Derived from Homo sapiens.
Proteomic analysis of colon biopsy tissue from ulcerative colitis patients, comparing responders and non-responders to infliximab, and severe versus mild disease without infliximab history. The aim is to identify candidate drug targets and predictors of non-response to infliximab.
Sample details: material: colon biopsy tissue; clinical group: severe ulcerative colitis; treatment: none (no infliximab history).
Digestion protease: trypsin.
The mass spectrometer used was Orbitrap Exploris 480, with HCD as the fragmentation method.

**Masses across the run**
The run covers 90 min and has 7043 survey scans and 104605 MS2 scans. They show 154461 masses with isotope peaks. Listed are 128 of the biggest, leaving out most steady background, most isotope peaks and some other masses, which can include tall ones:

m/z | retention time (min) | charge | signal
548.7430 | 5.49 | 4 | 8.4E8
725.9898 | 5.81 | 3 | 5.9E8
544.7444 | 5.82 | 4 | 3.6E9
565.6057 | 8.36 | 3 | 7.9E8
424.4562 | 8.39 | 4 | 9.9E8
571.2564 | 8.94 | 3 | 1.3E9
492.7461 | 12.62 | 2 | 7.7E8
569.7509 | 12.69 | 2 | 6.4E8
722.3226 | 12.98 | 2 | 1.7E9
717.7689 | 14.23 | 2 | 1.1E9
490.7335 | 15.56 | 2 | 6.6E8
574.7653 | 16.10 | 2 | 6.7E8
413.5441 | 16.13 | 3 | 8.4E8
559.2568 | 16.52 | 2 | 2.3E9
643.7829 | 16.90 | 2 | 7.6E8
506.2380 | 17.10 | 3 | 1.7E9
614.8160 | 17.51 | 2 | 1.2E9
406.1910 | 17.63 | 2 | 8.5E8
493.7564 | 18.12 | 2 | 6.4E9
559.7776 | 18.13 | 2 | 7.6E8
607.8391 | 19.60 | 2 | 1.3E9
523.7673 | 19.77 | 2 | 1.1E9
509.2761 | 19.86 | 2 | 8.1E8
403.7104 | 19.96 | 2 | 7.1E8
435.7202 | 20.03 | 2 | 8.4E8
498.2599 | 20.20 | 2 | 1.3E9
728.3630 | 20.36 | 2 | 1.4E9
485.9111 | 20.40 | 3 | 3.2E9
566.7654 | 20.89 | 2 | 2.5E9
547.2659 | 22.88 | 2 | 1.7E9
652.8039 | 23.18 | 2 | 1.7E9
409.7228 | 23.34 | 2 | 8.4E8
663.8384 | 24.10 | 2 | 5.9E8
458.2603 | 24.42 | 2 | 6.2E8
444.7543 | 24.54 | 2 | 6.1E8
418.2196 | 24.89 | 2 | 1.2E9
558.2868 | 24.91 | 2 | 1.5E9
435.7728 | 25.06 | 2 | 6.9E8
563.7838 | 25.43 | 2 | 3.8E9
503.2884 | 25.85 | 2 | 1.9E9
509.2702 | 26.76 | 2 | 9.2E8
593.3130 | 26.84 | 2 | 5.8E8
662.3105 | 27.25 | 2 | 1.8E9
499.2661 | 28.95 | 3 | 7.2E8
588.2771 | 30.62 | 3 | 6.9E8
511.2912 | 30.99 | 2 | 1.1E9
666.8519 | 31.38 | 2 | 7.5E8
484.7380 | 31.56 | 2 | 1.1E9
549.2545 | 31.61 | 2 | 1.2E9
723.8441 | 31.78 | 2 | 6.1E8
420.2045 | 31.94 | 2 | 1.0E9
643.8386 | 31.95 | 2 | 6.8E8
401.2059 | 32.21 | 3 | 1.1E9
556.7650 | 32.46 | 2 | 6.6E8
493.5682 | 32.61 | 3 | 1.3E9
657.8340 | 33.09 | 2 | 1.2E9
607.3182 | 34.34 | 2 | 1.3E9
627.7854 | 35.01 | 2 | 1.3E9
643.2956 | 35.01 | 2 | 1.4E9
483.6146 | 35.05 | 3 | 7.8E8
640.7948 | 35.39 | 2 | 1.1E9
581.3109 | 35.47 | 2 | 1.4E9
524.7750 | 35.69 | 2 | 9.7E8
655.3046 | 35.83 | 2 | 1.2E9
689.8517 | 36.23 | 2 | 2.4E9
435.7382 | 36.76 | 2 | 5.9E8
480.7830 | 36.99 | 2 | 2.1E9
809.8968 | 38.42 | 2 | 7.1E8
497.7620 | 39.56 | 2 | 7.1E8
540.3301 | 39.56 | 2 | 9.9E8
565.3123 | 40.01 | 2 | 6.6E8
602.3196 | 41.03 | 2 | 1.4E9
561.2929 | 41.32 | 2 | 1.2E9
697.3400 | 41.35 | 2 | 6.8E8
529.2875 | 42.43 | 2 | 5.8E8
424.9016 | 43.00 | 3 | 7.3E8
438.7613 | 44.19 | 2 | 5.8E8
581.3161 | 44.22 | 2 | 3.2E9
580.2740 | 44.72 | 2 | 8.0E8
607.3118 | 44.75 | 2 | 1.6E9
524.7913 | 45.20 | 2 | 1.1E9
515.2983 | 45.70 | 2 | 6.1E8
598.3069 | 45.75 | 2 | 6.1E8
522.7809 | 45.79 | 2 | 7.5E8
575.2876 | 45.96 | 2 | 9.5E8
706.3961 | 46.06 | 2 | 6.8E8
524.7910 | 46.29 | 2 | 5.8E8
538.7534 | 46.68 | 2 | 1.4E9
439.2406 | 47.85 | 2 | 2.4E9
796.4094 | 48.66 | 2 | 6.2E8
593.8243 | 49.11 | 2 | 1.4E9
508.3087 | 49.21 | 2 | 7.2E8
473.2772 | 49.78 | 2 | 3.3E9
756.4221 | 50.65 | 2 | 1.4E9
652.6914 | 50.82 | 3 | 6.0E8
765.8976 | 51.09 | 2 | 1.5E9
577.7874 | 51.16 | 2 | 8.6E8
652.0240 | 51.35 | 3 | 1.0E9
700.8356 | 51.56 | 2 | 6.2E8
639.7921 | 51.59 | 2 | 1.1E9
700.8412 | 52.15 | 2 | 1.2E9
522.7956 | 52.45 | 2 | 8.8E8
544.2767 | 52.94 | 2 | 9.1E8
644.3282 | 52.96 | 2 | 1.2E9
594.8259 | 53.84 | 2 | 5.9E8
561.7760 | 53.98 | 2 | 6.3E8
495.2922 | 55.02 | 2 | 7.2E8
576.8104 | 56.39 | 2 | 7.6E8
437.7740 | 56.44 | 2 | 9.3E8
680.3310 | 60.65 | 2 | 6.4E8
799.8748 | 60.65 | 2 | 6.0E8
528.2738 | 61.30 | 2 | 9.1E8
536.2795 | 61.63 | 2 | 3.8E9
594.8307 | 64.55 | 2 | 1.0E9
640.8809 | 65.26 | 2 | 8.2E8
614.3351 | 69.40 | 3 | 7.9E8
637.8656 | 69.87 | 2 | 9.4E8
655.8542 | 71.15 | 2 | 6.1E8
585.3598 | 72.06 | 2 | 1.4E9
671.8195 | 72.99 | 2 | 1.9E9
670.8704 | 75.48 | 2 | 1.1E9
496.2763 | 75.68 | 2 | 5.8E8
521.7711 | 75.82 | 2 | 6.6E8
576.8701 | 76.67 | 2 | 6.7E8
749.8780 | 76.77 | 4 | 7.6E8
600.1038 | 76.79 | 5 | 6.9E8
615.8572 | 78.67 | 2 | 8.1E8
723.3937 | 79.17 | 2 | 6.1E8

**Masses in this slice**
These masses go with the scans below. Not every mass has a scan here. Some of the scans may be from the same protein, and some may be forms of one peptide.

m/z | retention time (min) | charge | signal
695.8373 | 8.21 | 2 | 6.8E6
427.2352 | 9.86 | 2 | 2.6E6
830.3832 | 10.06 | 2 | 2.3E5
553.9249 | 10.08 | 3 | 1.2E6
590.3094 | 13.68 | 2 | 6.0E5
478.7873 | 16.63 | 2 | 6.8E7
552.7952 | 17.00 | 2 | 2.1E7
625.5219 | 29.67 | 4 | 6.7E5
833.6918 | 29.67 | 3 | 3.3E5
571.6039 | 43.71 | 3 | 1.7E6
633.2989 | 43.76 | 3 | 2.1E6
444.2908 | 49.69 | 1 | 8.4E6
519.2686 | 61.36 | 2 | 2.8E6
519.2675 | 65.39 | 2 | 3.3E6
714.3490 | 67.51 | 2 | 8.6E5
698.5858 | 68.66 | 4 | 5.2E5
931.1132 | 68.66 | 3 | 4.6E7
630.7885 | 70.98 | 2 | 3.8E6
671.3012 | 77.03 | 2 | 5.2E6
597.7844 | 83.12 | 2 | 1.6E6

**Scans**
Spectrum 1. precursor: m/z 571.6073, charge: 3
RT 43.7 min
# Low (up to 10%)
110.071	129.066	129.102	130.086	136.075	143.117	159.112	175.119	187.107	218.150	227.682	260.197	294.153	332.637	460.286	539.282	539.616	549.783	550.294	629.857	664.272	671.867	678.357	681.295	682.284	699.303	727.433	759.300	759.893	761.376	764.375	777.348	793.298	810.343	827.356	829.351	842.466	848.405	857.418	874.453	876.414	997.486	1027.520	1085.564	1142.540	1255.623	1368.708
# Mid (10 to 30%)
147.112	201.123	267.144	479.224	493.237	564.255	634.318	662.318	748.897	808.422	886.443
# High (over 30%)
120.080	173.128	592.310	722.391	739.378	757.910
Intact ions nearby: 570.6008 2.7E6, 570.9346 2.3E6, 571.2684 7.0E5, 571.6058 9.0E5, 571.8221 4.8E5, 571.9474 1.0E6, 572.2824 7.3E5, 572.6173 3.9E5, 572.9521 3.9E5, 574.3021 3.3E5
Peptide matches:
1. AGPNTNGSQFFIC[Carbamidomethyl]TAK	almost certain
Source protein: Peptidyl-prolyl cis-trans isomerase A (PPIA, P62937) (or a close relative)
Fragment annotation: 120.080 Imm-F, 129.066 b2, 129.102 y1-H2O, 130.086 y1-NH3, 147.112 y1, 201.123 y2-NH3, 218.150 y2, 479.224 y4, 592.310 y5, 681.295 b8-H2O, 682.284 b8-NH3, 699.303 b8, 739.378 y6, 810.343 b9-NH3, 827.356 b9, 886.443 y7, 997.486 y8-NH3

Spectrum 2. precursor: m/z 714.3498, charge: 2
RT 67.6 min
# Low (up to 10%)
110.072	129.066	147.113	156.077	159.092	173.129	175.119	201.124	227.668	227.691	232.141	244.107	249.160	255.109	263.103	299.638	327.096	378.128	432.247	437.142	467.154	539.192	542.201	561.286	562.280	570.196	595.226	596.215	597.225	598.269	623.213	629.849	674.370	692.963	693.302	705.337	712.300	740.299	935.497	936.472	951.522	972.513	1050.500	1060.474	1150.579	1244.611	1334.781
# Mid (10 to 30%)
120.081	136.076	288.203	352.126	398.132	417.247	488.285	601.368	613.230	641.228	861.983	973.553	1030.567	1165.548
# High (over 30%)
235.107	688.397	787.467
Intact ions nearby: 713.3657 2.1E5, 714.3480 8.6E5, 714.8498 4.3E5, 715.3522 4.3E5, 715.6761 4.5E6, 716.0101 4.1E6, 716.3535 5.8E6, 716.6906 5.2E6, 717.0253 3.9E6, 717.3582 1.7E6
Peptide matches:
1. AGD[Dehydrated]GDGWVSLAELR	about even
2. AGDGD[Dehydrated]GWVSLAELR	about even
These differ only in where the modification sits.
Source protein: Reticulocalbin-3 (RCN3, Q96D15)
Fragment annotation for the leading candidate: 129.066 b2, 159.092 Imm-W, 173.129 int. SL-CO, 175.119 y1, 201.124 int. SL, 244.107 int. GW, 288.203 y2, 327.096 int. GD[Dehydrated]GD, 398.132 b5, 417.247 y3, 437.142 b6-H2O, 488.285 y4, 601.368 y5, 641.228 b7, 688.397 y6, 705.337 parent-H2O^2, 712.300 a8, 740.299 b8, 787.467 y7, 973.553 y8, 1030.567 y9

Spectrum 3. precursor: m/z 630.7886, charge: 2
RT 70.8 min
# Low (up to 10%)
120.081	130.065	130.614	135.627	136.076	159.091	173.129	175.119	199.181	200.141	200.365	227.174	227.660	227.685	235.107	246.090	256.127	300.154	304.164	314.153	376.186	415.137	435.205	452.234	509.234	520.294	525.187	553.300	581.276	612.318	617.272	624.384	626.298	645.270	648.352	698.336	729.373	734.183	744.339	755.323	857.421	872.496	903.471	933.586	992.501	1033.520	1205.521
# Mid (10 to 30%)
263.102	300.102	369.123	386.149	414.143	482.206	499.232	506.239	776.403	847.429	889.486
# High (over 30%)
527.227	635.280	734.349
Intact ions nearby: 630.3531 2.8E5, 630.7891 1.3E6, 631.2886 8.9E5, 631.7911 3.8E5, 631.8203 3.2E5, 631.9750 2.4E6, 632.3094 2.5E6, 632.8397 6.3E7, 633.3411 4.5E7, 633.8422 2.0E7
Peptide matches:
1. [Glu->pyro-Glu]-EGMNIVEAMER	more likely than not
Source protein: Peptidyl-prolyl cis-trans isomerase A (PPIA, P62937), if the peptide is right
Fragment annotation: 175.119 y1, 246.090 int. MN, 300.102 b3, 300.154 int. VEA, 304.164 y2, 386.149 a4, 414.143 b4, 435.205 y3, 499.232 a5, 506.239 y4, 527.227 b5, 617.272 y5-H2O, 626.298 b6, 635.280 y5, 734.349 y6, 847.429 y7

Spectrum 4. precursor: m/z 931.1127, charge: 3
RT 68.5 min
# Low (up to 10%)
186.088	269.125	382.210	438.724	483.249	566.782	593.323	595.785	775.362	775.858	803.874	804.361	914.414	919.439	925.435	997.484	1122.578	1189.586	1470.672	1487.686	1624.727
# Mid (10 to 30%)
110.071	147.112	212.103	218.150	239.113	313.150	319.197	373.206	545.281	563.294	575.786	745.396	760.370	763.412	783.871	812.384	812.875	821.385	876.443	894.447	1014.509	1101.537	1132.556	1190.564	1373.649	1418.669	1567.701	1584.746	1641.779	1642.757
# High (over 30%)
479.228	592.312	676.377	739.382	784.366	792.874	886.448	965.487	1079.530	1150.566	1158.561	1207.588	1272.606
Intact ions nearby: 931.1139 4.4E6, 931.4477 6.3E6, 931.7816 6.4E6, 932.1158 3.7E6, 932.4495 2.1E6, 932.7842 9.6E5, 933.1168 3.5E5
Relative to scan 1, the neutral mass is about 1078.52 Da heavier. Recurring here: scan 1's y1, y2, y4, y5, y6 and y7. Shifted by that mass: scan 1's b2 to 1207.588 (b13 here).
Peptide matches:
1. HTGPGILSMANAGPNTNGSQFFIC[Carbamidomethyl]TAK	almost certain
Source protein: Peptidyl-prolyl cis-trans isomerase A (PPIA, P62937)
Fragment annotation: 110.071 Imm-H, 147.112 y1, 186.088 int. AN, 212.103 int. PN, 218.150 y2, 239.113 b2, 269.125 int. GPN, 313.150 int. PNT, 319.197 y3, 373.206 b8-H2O^2, 382.210 b8^2, 438.724 b9-H2O^2, 479.228 y4, 483.249 b10^2, 545.281 b6-H2O, 563.294 b6, 566.782 b12-H2O^2, 575.786 b12^2, 592.312 y5, 595.785 b13-NH3^2, 676.377 b7, 739.382 y6, 745.396 b8-H2O, 760.370 b16^2, 763.412 b8, 783.871 y14-H2O^2, 784.366 y14-NH3^2, 792.874 y14^2, 812.384 y15-H2O^2, 812.875 y15-NH3^2, 821.385 y15^2, 876.443 b9-H2O, 886.448 y7, 894.447 b9, 925.435 parent-NH3^3, 965.487 b10, 997.484 y8-NH3, 1014.509 y8, 1079.530 b11, 1101.537 y9, 1122.578 a12, 1132.556 b12-H2O, 1150.566 b12, 1158.561 y10, 1189.586 b13-H2O, 1190.564 b13-NH3, 1207.588 b13, 1272.606 y11, 1373.649 y12, 1470.672 y13-NH3, 1487.686 y13, 1584.746 y14, 1624.727 y15-NH3, 1641.779 y15

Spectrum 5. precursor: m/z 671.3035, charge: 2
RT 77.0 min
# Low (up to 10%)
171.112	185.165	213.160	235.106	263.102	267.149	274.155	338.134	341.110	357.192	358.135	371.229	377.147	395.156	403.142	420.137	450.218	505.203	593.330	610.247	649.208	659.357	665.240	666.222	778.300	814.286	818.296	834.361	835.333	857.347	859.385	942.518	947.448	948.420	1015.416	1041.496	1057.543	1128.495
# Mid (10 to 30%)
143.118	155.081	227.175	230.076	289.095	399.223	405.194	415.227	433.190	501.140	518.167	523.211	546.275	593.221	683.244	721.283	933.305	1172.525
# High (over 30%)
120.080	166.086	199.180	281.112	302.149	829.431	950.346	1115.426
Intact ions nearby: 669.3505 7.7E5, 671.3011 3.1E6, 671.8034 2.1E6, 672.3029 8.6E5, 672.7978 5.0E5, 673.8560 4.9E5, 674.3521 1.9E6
Peptide matches:
1. IIPGFMC[Carbamidomethyl]QGGDF	almost certain
Source protein: Peptidyl-prolyl cis-trans isomerase A (PPIA, P62937) (or a close relative)
Fragment annotation: 120.080 Imm-F, 155.081 int. PG, 166.086 y1, 199.180 a2, 227.175 b2, 230.076 int. GGD, 263.102 y2-H2O, 281.112 y2, 289.095 int. C[Carbamidomethyl]Q, 302.149 int. PGF, 338.134 y3, 358.135 int. QGGD, 377.147 y4-H2O, 395.156 y4, 403.142 int. C[Carbamidomethyl]QGG, 420.137 int. MC[Carbamidomethyl]Q, 433.190 int. PGFM, 505.203 y5-H2O, 523.211 y5, 593.221 int. PGFMC[Carbamidomethyl], 659.357 b6, 665.240 y6-H2O, 666.222 y6-NH3, 683.244 y6, 721.283 int. PGFMC[Carbamidomethyl]Q, 814.286 y7, 947.448 b8, 1115.426 y10

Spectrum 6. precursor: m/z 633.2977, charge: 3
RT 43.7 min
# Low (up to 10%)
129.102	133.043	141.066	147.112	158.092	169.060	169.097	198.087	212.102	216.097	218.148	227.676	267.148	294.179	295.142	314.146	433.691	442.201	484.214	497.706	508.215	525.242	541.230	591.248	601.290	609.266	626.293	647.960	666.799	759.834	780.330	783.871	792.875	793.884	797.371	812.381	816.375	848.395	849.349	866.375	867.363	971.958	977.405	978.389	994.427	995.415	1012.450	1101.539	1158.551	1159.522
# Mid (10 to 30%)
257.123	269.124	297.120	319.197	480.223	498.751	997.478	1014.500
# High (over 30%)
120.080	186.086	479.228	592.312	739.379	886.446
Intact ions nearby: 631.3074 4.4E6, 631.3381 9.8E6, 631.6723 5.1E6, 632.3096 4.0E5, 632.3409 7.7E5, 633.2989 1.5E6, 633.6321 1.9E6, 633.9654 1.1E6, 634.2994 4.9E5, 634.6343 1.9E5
Against scan 1, this peptide measures about 185.07 Da heavier. Shared peaks include scan 1's y1, y2, y4, y5, y6 and y7. Shifted by that mass: that scan's b2 to 314.146 (b4 here), b9 to 1012.450 (b11 here).
Peptide matches:
1. ANAGPNTNGSQFFIC[Carbamidomethyl]TAK	almost certain
Source protein: Peptidyl-prolyl cis-trans isomerase A (PPIA, P62937) (or a close relative)
Fragment annotation: 120.080 Imm-F, 129.102 y1-H2O, 133.043 Imm-C(cam), 147.112 y1, 158.092 a2, 169.060 b2-NH3, 186.086 b2, 198.087 int. NT-H2O, 212.102 int. PN, 216.097 int. NT, 218.148 y2, 257.123 b3, 267.148 int. FF-CO, 269.124 int. GPN, 295.142 int. FF, 297.120 b4-NH3, 314.146 b4, 319.197 y3, 479.228 y4, 484.214 int. PNTNG, 498.751 y8-H2O^2, 508.215 b6-NH3, 525.242 b6, 592.312 y5, 609.266 b7-NH3, 626.293 b7, 739.379 y6, 780.330 b9-NH3, 783.871 y14-H2O^2, 792.875 y14^2, 812.381 y15-H2O^2, 848.395 y16-NH3^2, 866.375 b10-H2O, 867.363 b10-NH3, 886.446 y7, 994.427 b11-H2O, 995.415 b11-NH3, 997.478 y8-NH3, 1012.450 b11, 1014.500 y8, 1101.539 y9, 1158.551 y10, 1159.522 b12

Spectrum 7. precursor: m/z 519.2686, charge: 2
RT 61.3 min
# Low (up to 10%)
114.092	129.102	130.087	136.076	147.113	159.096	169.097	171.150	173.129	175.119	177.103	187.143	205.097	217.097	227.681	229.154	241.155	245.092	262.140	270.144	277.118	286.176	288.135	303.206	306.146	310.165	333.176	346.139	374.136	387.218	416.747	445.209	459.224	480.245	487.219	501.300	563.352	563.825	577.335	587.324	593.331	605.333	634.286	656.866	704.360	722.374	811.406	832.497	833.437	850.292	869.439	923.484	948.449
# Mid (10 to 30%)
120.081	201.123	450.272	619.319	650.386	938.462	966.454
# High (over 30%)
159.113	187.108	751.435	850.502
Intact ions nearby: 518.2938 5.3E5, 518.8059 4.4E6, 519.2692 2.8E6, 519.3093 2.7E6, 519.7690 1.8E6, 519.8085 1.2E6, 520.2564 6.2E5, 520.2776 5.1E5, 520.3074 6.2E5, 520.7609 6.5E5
Peptide matches:
1. VS[Dehydrated]FELFADK	highly likely
Source protein: Peptidyl-prolyl cis-trans isomerase A (PPIA, P62937)
Fragment annotation: 120.081 Imm-F, 129.102 y1-H2O, 130.087 y1-NH3, 147.113 y1, 169.097 b2, 262.140 y2, 333.176 y3, 445.209 b4, 480.245 y4, 593.331 y5, 704.360 y6-H2O, 722.374 y6, 869.439 y7, 938.462 y8

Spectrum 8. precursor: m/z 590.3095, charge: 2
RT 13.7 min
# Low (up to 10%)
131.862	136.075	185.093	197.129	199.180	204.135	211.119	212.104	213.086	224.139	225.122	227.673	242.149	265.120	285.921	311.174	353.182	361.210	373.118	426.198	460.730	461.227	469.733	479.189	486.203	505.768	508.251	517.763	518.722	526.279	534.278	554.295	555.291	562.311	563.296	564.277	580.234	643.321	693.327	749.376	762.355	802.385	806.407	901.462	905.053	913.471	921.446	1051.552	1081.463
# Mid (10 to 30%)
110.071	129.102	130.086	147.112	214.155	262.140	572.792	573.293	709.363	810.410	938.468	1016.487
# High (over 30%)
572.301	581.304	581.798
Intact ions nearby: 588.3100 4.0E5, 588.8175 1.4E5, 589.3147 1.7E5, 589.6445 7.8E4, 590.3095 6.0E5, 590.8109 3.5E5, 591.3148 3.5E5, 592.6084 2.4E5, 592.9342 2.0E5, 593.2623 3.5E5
Peptide matches:
1. QLQTHPNVDK	almost certain
Source protein: Coatomer subunit delta (ARCN1, P48444)
Fragment annotation: 110.071 Imm-H, 129.102 y1-H2O, 130.086 y1-NH3, 147.112 y1, 212.104 int. PN, 214.155 a2, 224.139 b2-H2O, 225.122 b2-NH3, 242.149 b2, 262.140 y2, 353.182 b6^2, 361.210 y3, 426.198 int. PNVD, 460.730 y8-H2O^2, 461.227 y8-NH3^2, 469.733 y8^2, 508.251 b9-H2O^2, 517.763 y9-NH3^2, 526.279 y9^2, 554.295 y5-H2O, 572.301 y5, 581.304 parent-H2O^2, 581.798 parent-NH3^2, 709.363 y6, 802.385 b7-NH3, 810.410 y7, 921.446 y8-NH3, 938.468 y8, 1016.487 b9-NH3, 1051.552 y9

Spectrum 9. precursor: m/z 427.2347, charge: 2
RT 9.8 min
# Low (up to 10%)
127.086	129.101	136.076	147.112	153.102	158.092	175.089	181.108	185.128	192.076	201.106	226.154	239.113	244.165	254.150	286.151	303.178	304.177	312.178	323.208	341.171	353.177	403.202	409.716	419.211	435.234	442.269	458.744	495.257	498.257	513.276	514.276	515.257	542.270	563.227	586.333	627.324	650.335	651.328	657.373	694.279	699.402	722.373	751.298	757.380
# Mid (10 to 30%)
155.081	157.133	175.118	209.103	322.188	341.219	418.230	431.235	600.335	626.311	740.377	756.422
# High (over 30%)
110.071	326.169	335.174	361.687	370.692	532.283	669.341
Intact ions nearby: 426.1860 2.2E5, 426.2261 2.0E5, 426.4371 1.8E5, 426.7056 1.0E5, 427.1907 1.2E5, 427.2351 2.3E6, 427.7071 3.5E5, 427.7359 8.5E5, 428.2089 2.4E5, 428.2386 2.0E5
Peptide matches:
1. IAHTQQR	almost certain
Source protein: Reticulocalbin-3 (RCN3, Q96D15)
Fragment annotation: 110.071 Imm-H, 157.133 a2, 158.092 y1-NH3, 175.118 y1, 181.108 int. AH-CO, 185.128 b2, 209.103 int. AH, 239.113 int. HT, 286.151 y2-NH3, 303.178 y2, 304.177 b3-H2O, 322.188 b3, 326.169 y5-H2O^2, 335.174 y5^2, 361.687 y6-H2O^2, 370.692 y6^2, 418.230 parent-H2O^2, 431.235 y3, 514.276 y4-H2O, 515.257 y4-NH3, 532.283 y4, 651.328 y5-H2O, 669.341 y5, 722.373 y6-H2O, 740.377 y6

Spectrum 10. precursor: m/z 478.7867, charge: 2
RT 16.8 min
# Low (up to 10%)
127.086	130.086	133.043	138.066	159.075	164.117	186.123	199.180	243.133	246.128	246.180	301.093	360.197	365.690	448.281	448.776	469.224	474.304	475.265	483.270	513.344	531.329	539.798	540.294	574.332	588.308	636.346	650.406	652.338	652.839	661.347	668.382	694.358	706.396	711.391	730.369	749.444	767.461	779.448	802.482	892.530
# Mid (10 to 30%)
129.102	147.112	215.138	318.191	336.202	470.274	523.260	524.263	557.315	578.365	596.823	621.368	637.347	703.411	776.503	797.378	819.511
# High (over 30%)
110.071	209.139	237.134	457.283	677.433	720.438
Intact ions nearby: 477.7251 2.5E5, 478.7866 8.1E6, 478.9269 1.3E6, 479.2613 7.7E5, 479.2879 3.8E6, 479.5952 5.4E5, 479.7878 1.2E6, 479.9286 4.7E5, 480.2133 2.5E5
Peptide matches:
1. HVVFGK[Carbamyl]VK	highly likely
Source protein: Peptidyl-prolyl cis-trans isomerase A (PPIA, P62937)
Fragment annotation: 110.071 Imm-H, 129.102 y1-H2O, 130.086 y1-NH3, 147.112 y1, 209.139 a2, 237.134 b2, 246.180 y2, 318.191 b3-H2O, 336.202 b3, 470.274 parent-NH3^2, 474.304 y4, 475.265 int. VFGK[Carbamyl], 483.270 b4, 540.294 b5, 621.368 y5, 694.358 b6-NH3, 703.411 y6-NH3, 711.391 b6, 720.438 y6, 802.482 y7-NH3, 819.511 y7

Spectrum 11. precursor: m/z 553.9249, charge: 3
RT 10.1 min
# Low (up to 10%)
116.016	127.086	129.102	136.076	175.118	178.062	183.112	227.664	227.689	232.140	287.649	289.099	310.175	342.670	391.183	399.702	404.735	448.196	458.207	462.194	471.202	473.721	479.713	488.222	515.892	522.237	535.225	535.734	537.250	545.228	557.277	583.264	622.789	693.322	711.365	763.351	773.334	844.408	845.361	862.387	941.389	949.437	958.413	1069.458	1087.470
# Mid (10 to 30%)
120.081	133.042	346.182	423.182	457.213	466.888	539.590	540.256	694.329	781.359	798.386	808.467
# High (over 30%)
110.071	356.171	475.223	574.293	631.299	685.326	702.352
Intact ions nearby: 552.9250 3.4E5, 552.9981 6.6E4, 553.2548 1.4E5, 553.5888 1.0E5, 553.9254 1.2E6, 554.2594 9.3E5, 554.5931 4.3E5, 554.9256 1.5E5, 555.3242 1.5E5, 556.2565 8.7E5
Peptide matches:
1. FAHPSK[Carbamyl]SC[Carbamidomethyl]QVENGR	highly likely
Source protein: Muscleblind-like protein 1 (MBNL1, Q9NR56)
Fragment annotation: 110.071 Imm-H, 120.081 Imm-F, 133.042 Imm-C(cam), 175.118 y1, 232.140 y2, 287.649 y5^2, 342.670 y6-H2O^2, 346.182 y3, 356.171 b3, 391.183 b7-NH3^2, 399.702 b7^2, 423.182 y7-NH3^2, 457.213 y4-H2O, 471.202 b8-NH3^2, 475.223 y4, 479.713 b8^2, 522.237 b5-H2O, 535.225 b9-NH3^2, 540.256 b5, 574.293 y5, 685.326 y6-NH3, 694.329 b6-NH3, 702.352 y6, 711.365 b6, 781.359 b7-NH3, 798.386 b7, 845.361 y7-NH3, 862.387 y7, 941.389 b8-NH3, 958.413 b8, 1069.458 b9-NH3

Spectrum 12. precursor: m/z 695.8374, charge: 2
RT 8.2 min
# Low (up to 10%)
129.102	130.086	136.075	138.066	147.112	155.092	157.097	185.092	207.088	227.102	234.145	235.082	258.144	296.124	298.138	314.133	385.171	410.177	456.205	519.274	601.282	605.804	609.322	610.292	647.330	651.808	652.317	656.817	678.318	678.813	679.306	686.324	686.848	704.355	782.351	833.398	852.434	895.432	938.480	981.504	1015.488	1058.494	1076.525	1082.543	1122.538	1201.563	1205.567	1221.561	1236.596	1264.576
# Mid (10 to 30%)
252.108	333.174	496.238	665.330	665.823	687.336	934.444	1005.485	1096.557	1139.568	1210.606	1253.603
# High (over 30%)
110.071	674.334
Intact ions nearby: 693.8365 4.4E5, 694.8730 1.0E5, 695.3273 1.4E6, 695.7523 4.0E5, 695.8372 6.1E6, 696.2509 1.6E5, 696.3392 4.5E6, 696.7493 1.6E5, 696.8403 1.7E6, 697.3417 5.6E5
Peptide matches:
1. HNGTGGK[Carbamyl]SIYGEK	more likely than not
Source protein: Peptidyl-prolyl cis-trans isomerase A (PPIA, P62937), if the peptide is right
Fragment annotation: 110.071 Imm-H, 129.102 y1-H2O, 130.086 y1-NH3, 136.075 Imm-Y, 147.112 y1, 235.082 b2-NH3, 252.108 b2, 258.144 y2-H2O, 333.174 y3, 410.177 b4, 496.238 y4, 609.322 y5, 782.351 b8, 895.432 b9, 981.504 y9, 1058.494 b10, 1082.543 y10, 1122.538 y11-NH3, 1139.568 y11, 1253.603 y12

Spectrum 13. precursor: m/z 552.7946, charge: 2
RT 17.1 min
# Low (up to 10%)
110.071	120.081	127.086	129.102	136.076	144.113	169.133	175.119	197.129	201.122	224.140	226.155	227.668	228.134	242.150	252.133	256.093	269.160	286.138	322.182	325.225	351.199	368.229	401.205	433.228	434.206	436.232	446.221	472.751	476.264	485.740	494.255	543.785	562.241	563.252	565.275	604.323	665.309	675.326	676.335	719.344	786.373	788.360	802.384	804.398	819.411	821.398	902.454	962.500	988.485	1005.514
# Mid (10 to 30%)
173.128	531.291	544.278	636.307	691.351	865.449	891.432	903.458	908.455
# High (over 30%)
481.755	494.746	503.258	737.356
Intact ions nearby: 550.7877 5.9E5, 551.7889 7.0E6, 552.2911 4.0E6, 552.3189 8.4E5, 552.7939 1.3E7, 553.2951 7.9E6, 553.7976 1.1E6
Peptide matches:
1. VPK[Carbamyl]TAENFR	highly likely
Source protein: Peptidyl-prolyl cis-trans isomerase A (PPIA, P62937) (or a close relative)
Fragment annotation: 120.081 Imm-F, 169.133 a2, 175.119 y1, 197.129 b2, 269.160 int. PK[Carbamyl], 322.182 y2, 351.199 b3-NH3, 368.229 b3, 436.232 y3, 446.221 y7-NH3^2, 494.255 y8-H2O^2, 494.746 y8-NH3^2, 503.258 y8^2, 543.785 parent-H2O^2, 544.278 parent-NH3^2, 565.275 y4, 636.307 y5, 719.344 y6-H2O, 737.356 y6, 891.432 y7-NH3, 908.455 y7, 988.485 y8-NH3, 1005.514 y8

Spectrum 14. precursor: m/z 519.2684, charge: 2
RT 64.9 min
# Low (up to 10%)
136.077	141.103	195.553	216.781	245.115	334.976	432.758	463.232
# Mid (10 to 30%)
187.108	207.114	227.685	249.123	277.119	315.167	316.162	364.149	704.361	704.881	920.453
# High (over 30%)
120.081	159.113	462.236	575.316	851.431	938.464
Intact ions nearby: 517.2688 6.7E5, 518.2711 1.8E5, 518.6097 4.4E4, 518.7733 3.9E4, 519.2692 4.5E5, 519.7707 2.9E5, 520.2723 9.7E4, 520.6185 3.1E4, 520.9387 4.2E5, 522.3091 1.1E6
Peptide matches:
1. VSFELFAD[Dehydrated]K	highly likely
Source protein: Peptidyl-prolyl cis-trans isomerase A (PPIA, P62937)
Fragment annotation: 120.081 Imm-F, 159.113 a2, 187.108 b2, 249.123 int. FE-CO, 277.119 int. FE, 315.167 y3, 364.149 int. SFE, 462.236 y4, 575.316 y5, 704.361 y6, 851.431 y7, 920.453 y8-H2O, 938.464 y8

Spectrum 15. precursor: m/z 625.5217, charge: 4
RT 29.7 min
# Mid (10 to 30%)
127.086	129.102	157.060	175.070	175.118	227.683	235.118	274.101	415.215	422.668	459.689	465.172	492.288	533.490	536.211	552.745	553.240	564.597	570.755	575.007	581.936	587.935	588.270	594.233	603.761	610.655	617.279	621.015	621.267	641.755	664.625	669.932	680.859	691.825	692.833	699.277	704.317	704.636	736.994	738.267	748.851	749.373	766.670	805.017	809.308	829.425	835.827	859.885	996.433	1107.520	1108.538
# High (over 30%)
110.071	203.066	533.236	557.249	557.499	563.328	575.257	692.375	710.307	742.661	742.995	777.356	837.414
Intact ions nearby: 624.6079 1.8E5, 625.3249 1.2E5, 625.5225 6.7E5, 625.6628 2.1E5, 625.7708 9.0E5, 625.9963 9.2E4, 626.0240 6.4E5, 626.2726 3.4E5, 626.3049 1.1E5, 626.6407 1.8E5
Peptide matches:
1. SDAPHDDAHGNFQYDHEAFLGR	almost certain
Source protein: Reticulocalbin-3 (RCN3, Q96D15)
Fragment annotation: 110.071 Imm-H, 175.070 a2, 175.118 y1, 203.066 b2, 235.118 int. PH, 274.101 b3, 415.215 y7^2, 465.172 int. PHDD, 492.288 y4, 536.211 int. PHDDA, 553.240 int. NFQY, 557.249 y19^4, 557.499 y19^4 M+1, 563.328 y5, 575.007 y20^4, 575.257 y20^4 M+1, 587.935 y15^3, 588.270 y15^3 M+1, 603.761 y21^4, 621.015 parent-H2O^4, 621.267 parent-NH3^4, 664.625 y17^3, 669.932 b18^3, 691.825 y11^2, 692.375 y6, 710.307 y18^3, 738.267 b7, 742.661 y19^3, 742.995 y19^3 M+1, 748.851 y12^2, 777.356 y13^2, 809.308 b8, 829.425 y7, 835.827 b15^2, 996.433 y17^2, 1107.520 y9

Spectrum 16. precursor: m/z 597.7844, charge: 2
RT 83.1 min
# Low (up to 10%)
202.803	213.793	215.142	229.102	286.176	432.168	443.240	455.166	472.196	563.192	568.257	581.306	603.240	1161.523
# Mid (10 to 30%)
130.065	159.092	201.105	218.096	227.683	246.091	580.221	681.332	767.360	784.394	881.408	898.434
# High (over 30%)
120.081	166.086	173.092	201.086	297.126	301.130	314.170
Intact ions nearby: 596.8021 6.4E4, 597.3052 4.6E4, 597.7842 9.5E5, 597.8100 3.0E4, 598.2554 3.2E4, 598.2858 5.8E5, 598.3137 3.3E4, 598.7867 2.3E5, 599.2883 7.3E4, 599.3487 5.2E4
Peptide matches:
1. AEILGNWNMF	almost certain
Source protein: Reticulocalbin-3 (RCN3, Q96D15)
Fragment annotation: 120.081 Imm-F, 159.092 Imm-W, 166.086 y1, 173.092 a2, 201.086 b2, 218.096 int. NM-CO, 246.091 int. NM, 286.176 a3, 297.126 y2, 301.130 int. NW, 314.170 b3, 432.168 int. WNM, 472.196 int. GNWN, 580.221 y4-NH3, 784.394 b7, 898.434 b8

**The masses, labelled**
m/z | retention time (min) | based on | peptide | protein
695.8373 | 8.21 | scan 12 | HNGTGGK[Carbamyl]SIYGEK (uncertain) | PPIA, if the peptide is right
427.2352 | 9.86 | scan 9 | IAHTQQR | RCN3
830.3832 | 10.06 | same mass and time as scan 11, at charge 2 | FAHPSK[Carbamyl]SC[Carbamidomethyl]QVENGR | MBNL1
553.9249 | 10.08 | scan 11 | FAHPSK[Carbamyl]SC[Carbamidomethyl]QVENGR | MBNL1
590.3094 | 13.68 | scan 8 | QLQTHPNVDK | ARCN1
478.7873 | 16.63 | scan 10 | HVVFGK[Carbamyl]VK | PPIA
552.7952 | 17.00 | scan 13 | VPK[Carbamyl]TAENFR | PPIA (or a close relative)
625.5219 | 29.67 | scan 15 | SDAPHDDAHGNFQYDHEAFLGR | RCN3
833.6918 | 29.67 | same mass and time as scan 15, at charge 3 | SDAPHDDAHGNFQYDHEAFLGR | RCN3
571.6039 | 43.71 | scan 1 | AGPNTNGSQFFIC[Carbamidomethyl]TAK | PPIA (or a close relative)
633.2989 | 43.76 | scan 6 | ANAGPNTNGSQFFIC[Carbamidomethyl]TAK | PPIA (or a close relative)
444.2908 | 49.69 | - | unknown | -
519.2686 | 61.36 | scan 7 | VS[Dehydrated]FELFADK | PPIA
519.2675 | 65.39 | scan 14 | VSFELFAD[Dehydrated]K | PPIA
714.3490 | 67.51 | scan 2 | AGD[Dehydrated]GDGWVSLAELR (site uncertain) | RCN3
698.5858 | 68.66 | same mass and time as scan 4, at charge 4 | HTGPGILSMANAGPNTNGSQFFIC[Carbamidomethyl]TAK | PPIA
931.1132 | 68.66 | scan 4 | HTGPGILSMANAGPNTNGSQFFIC[Carbamidomethyl]TAK | PPIA
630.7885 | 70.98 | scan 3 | [Glu->pyro-Glu]-EGMNIVEAMER (uncertain) | PPIA, if the peptide is right
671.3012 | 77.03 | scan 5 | IIPGFMC[Carbamidomethyl]QGGDF | PPIA (or a close relative)
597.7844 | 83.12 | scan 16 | AEILGNWNMF | RCN3

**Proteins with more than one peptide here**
- Scans 1, 4, 5, 6, 7, 10, 13 and 14: 7 peptides of Peptidyl-prolyl cis-trans isomerase A (PPIA, P62937). These scans cover residues 20-37, 56-67, 92-118 and 126-133 of its 165 residues. 4 of the peptides could also come from a close relative. Scans 3 and 12 may belong here too.
- Scans 2, 9, 15 and 16: 4 peptides of Reticulocalbin-3 (RCN3, Q96D15). These scans cover residues 41-62, 90-103, 106-112 and 300-309 of its 328 residues.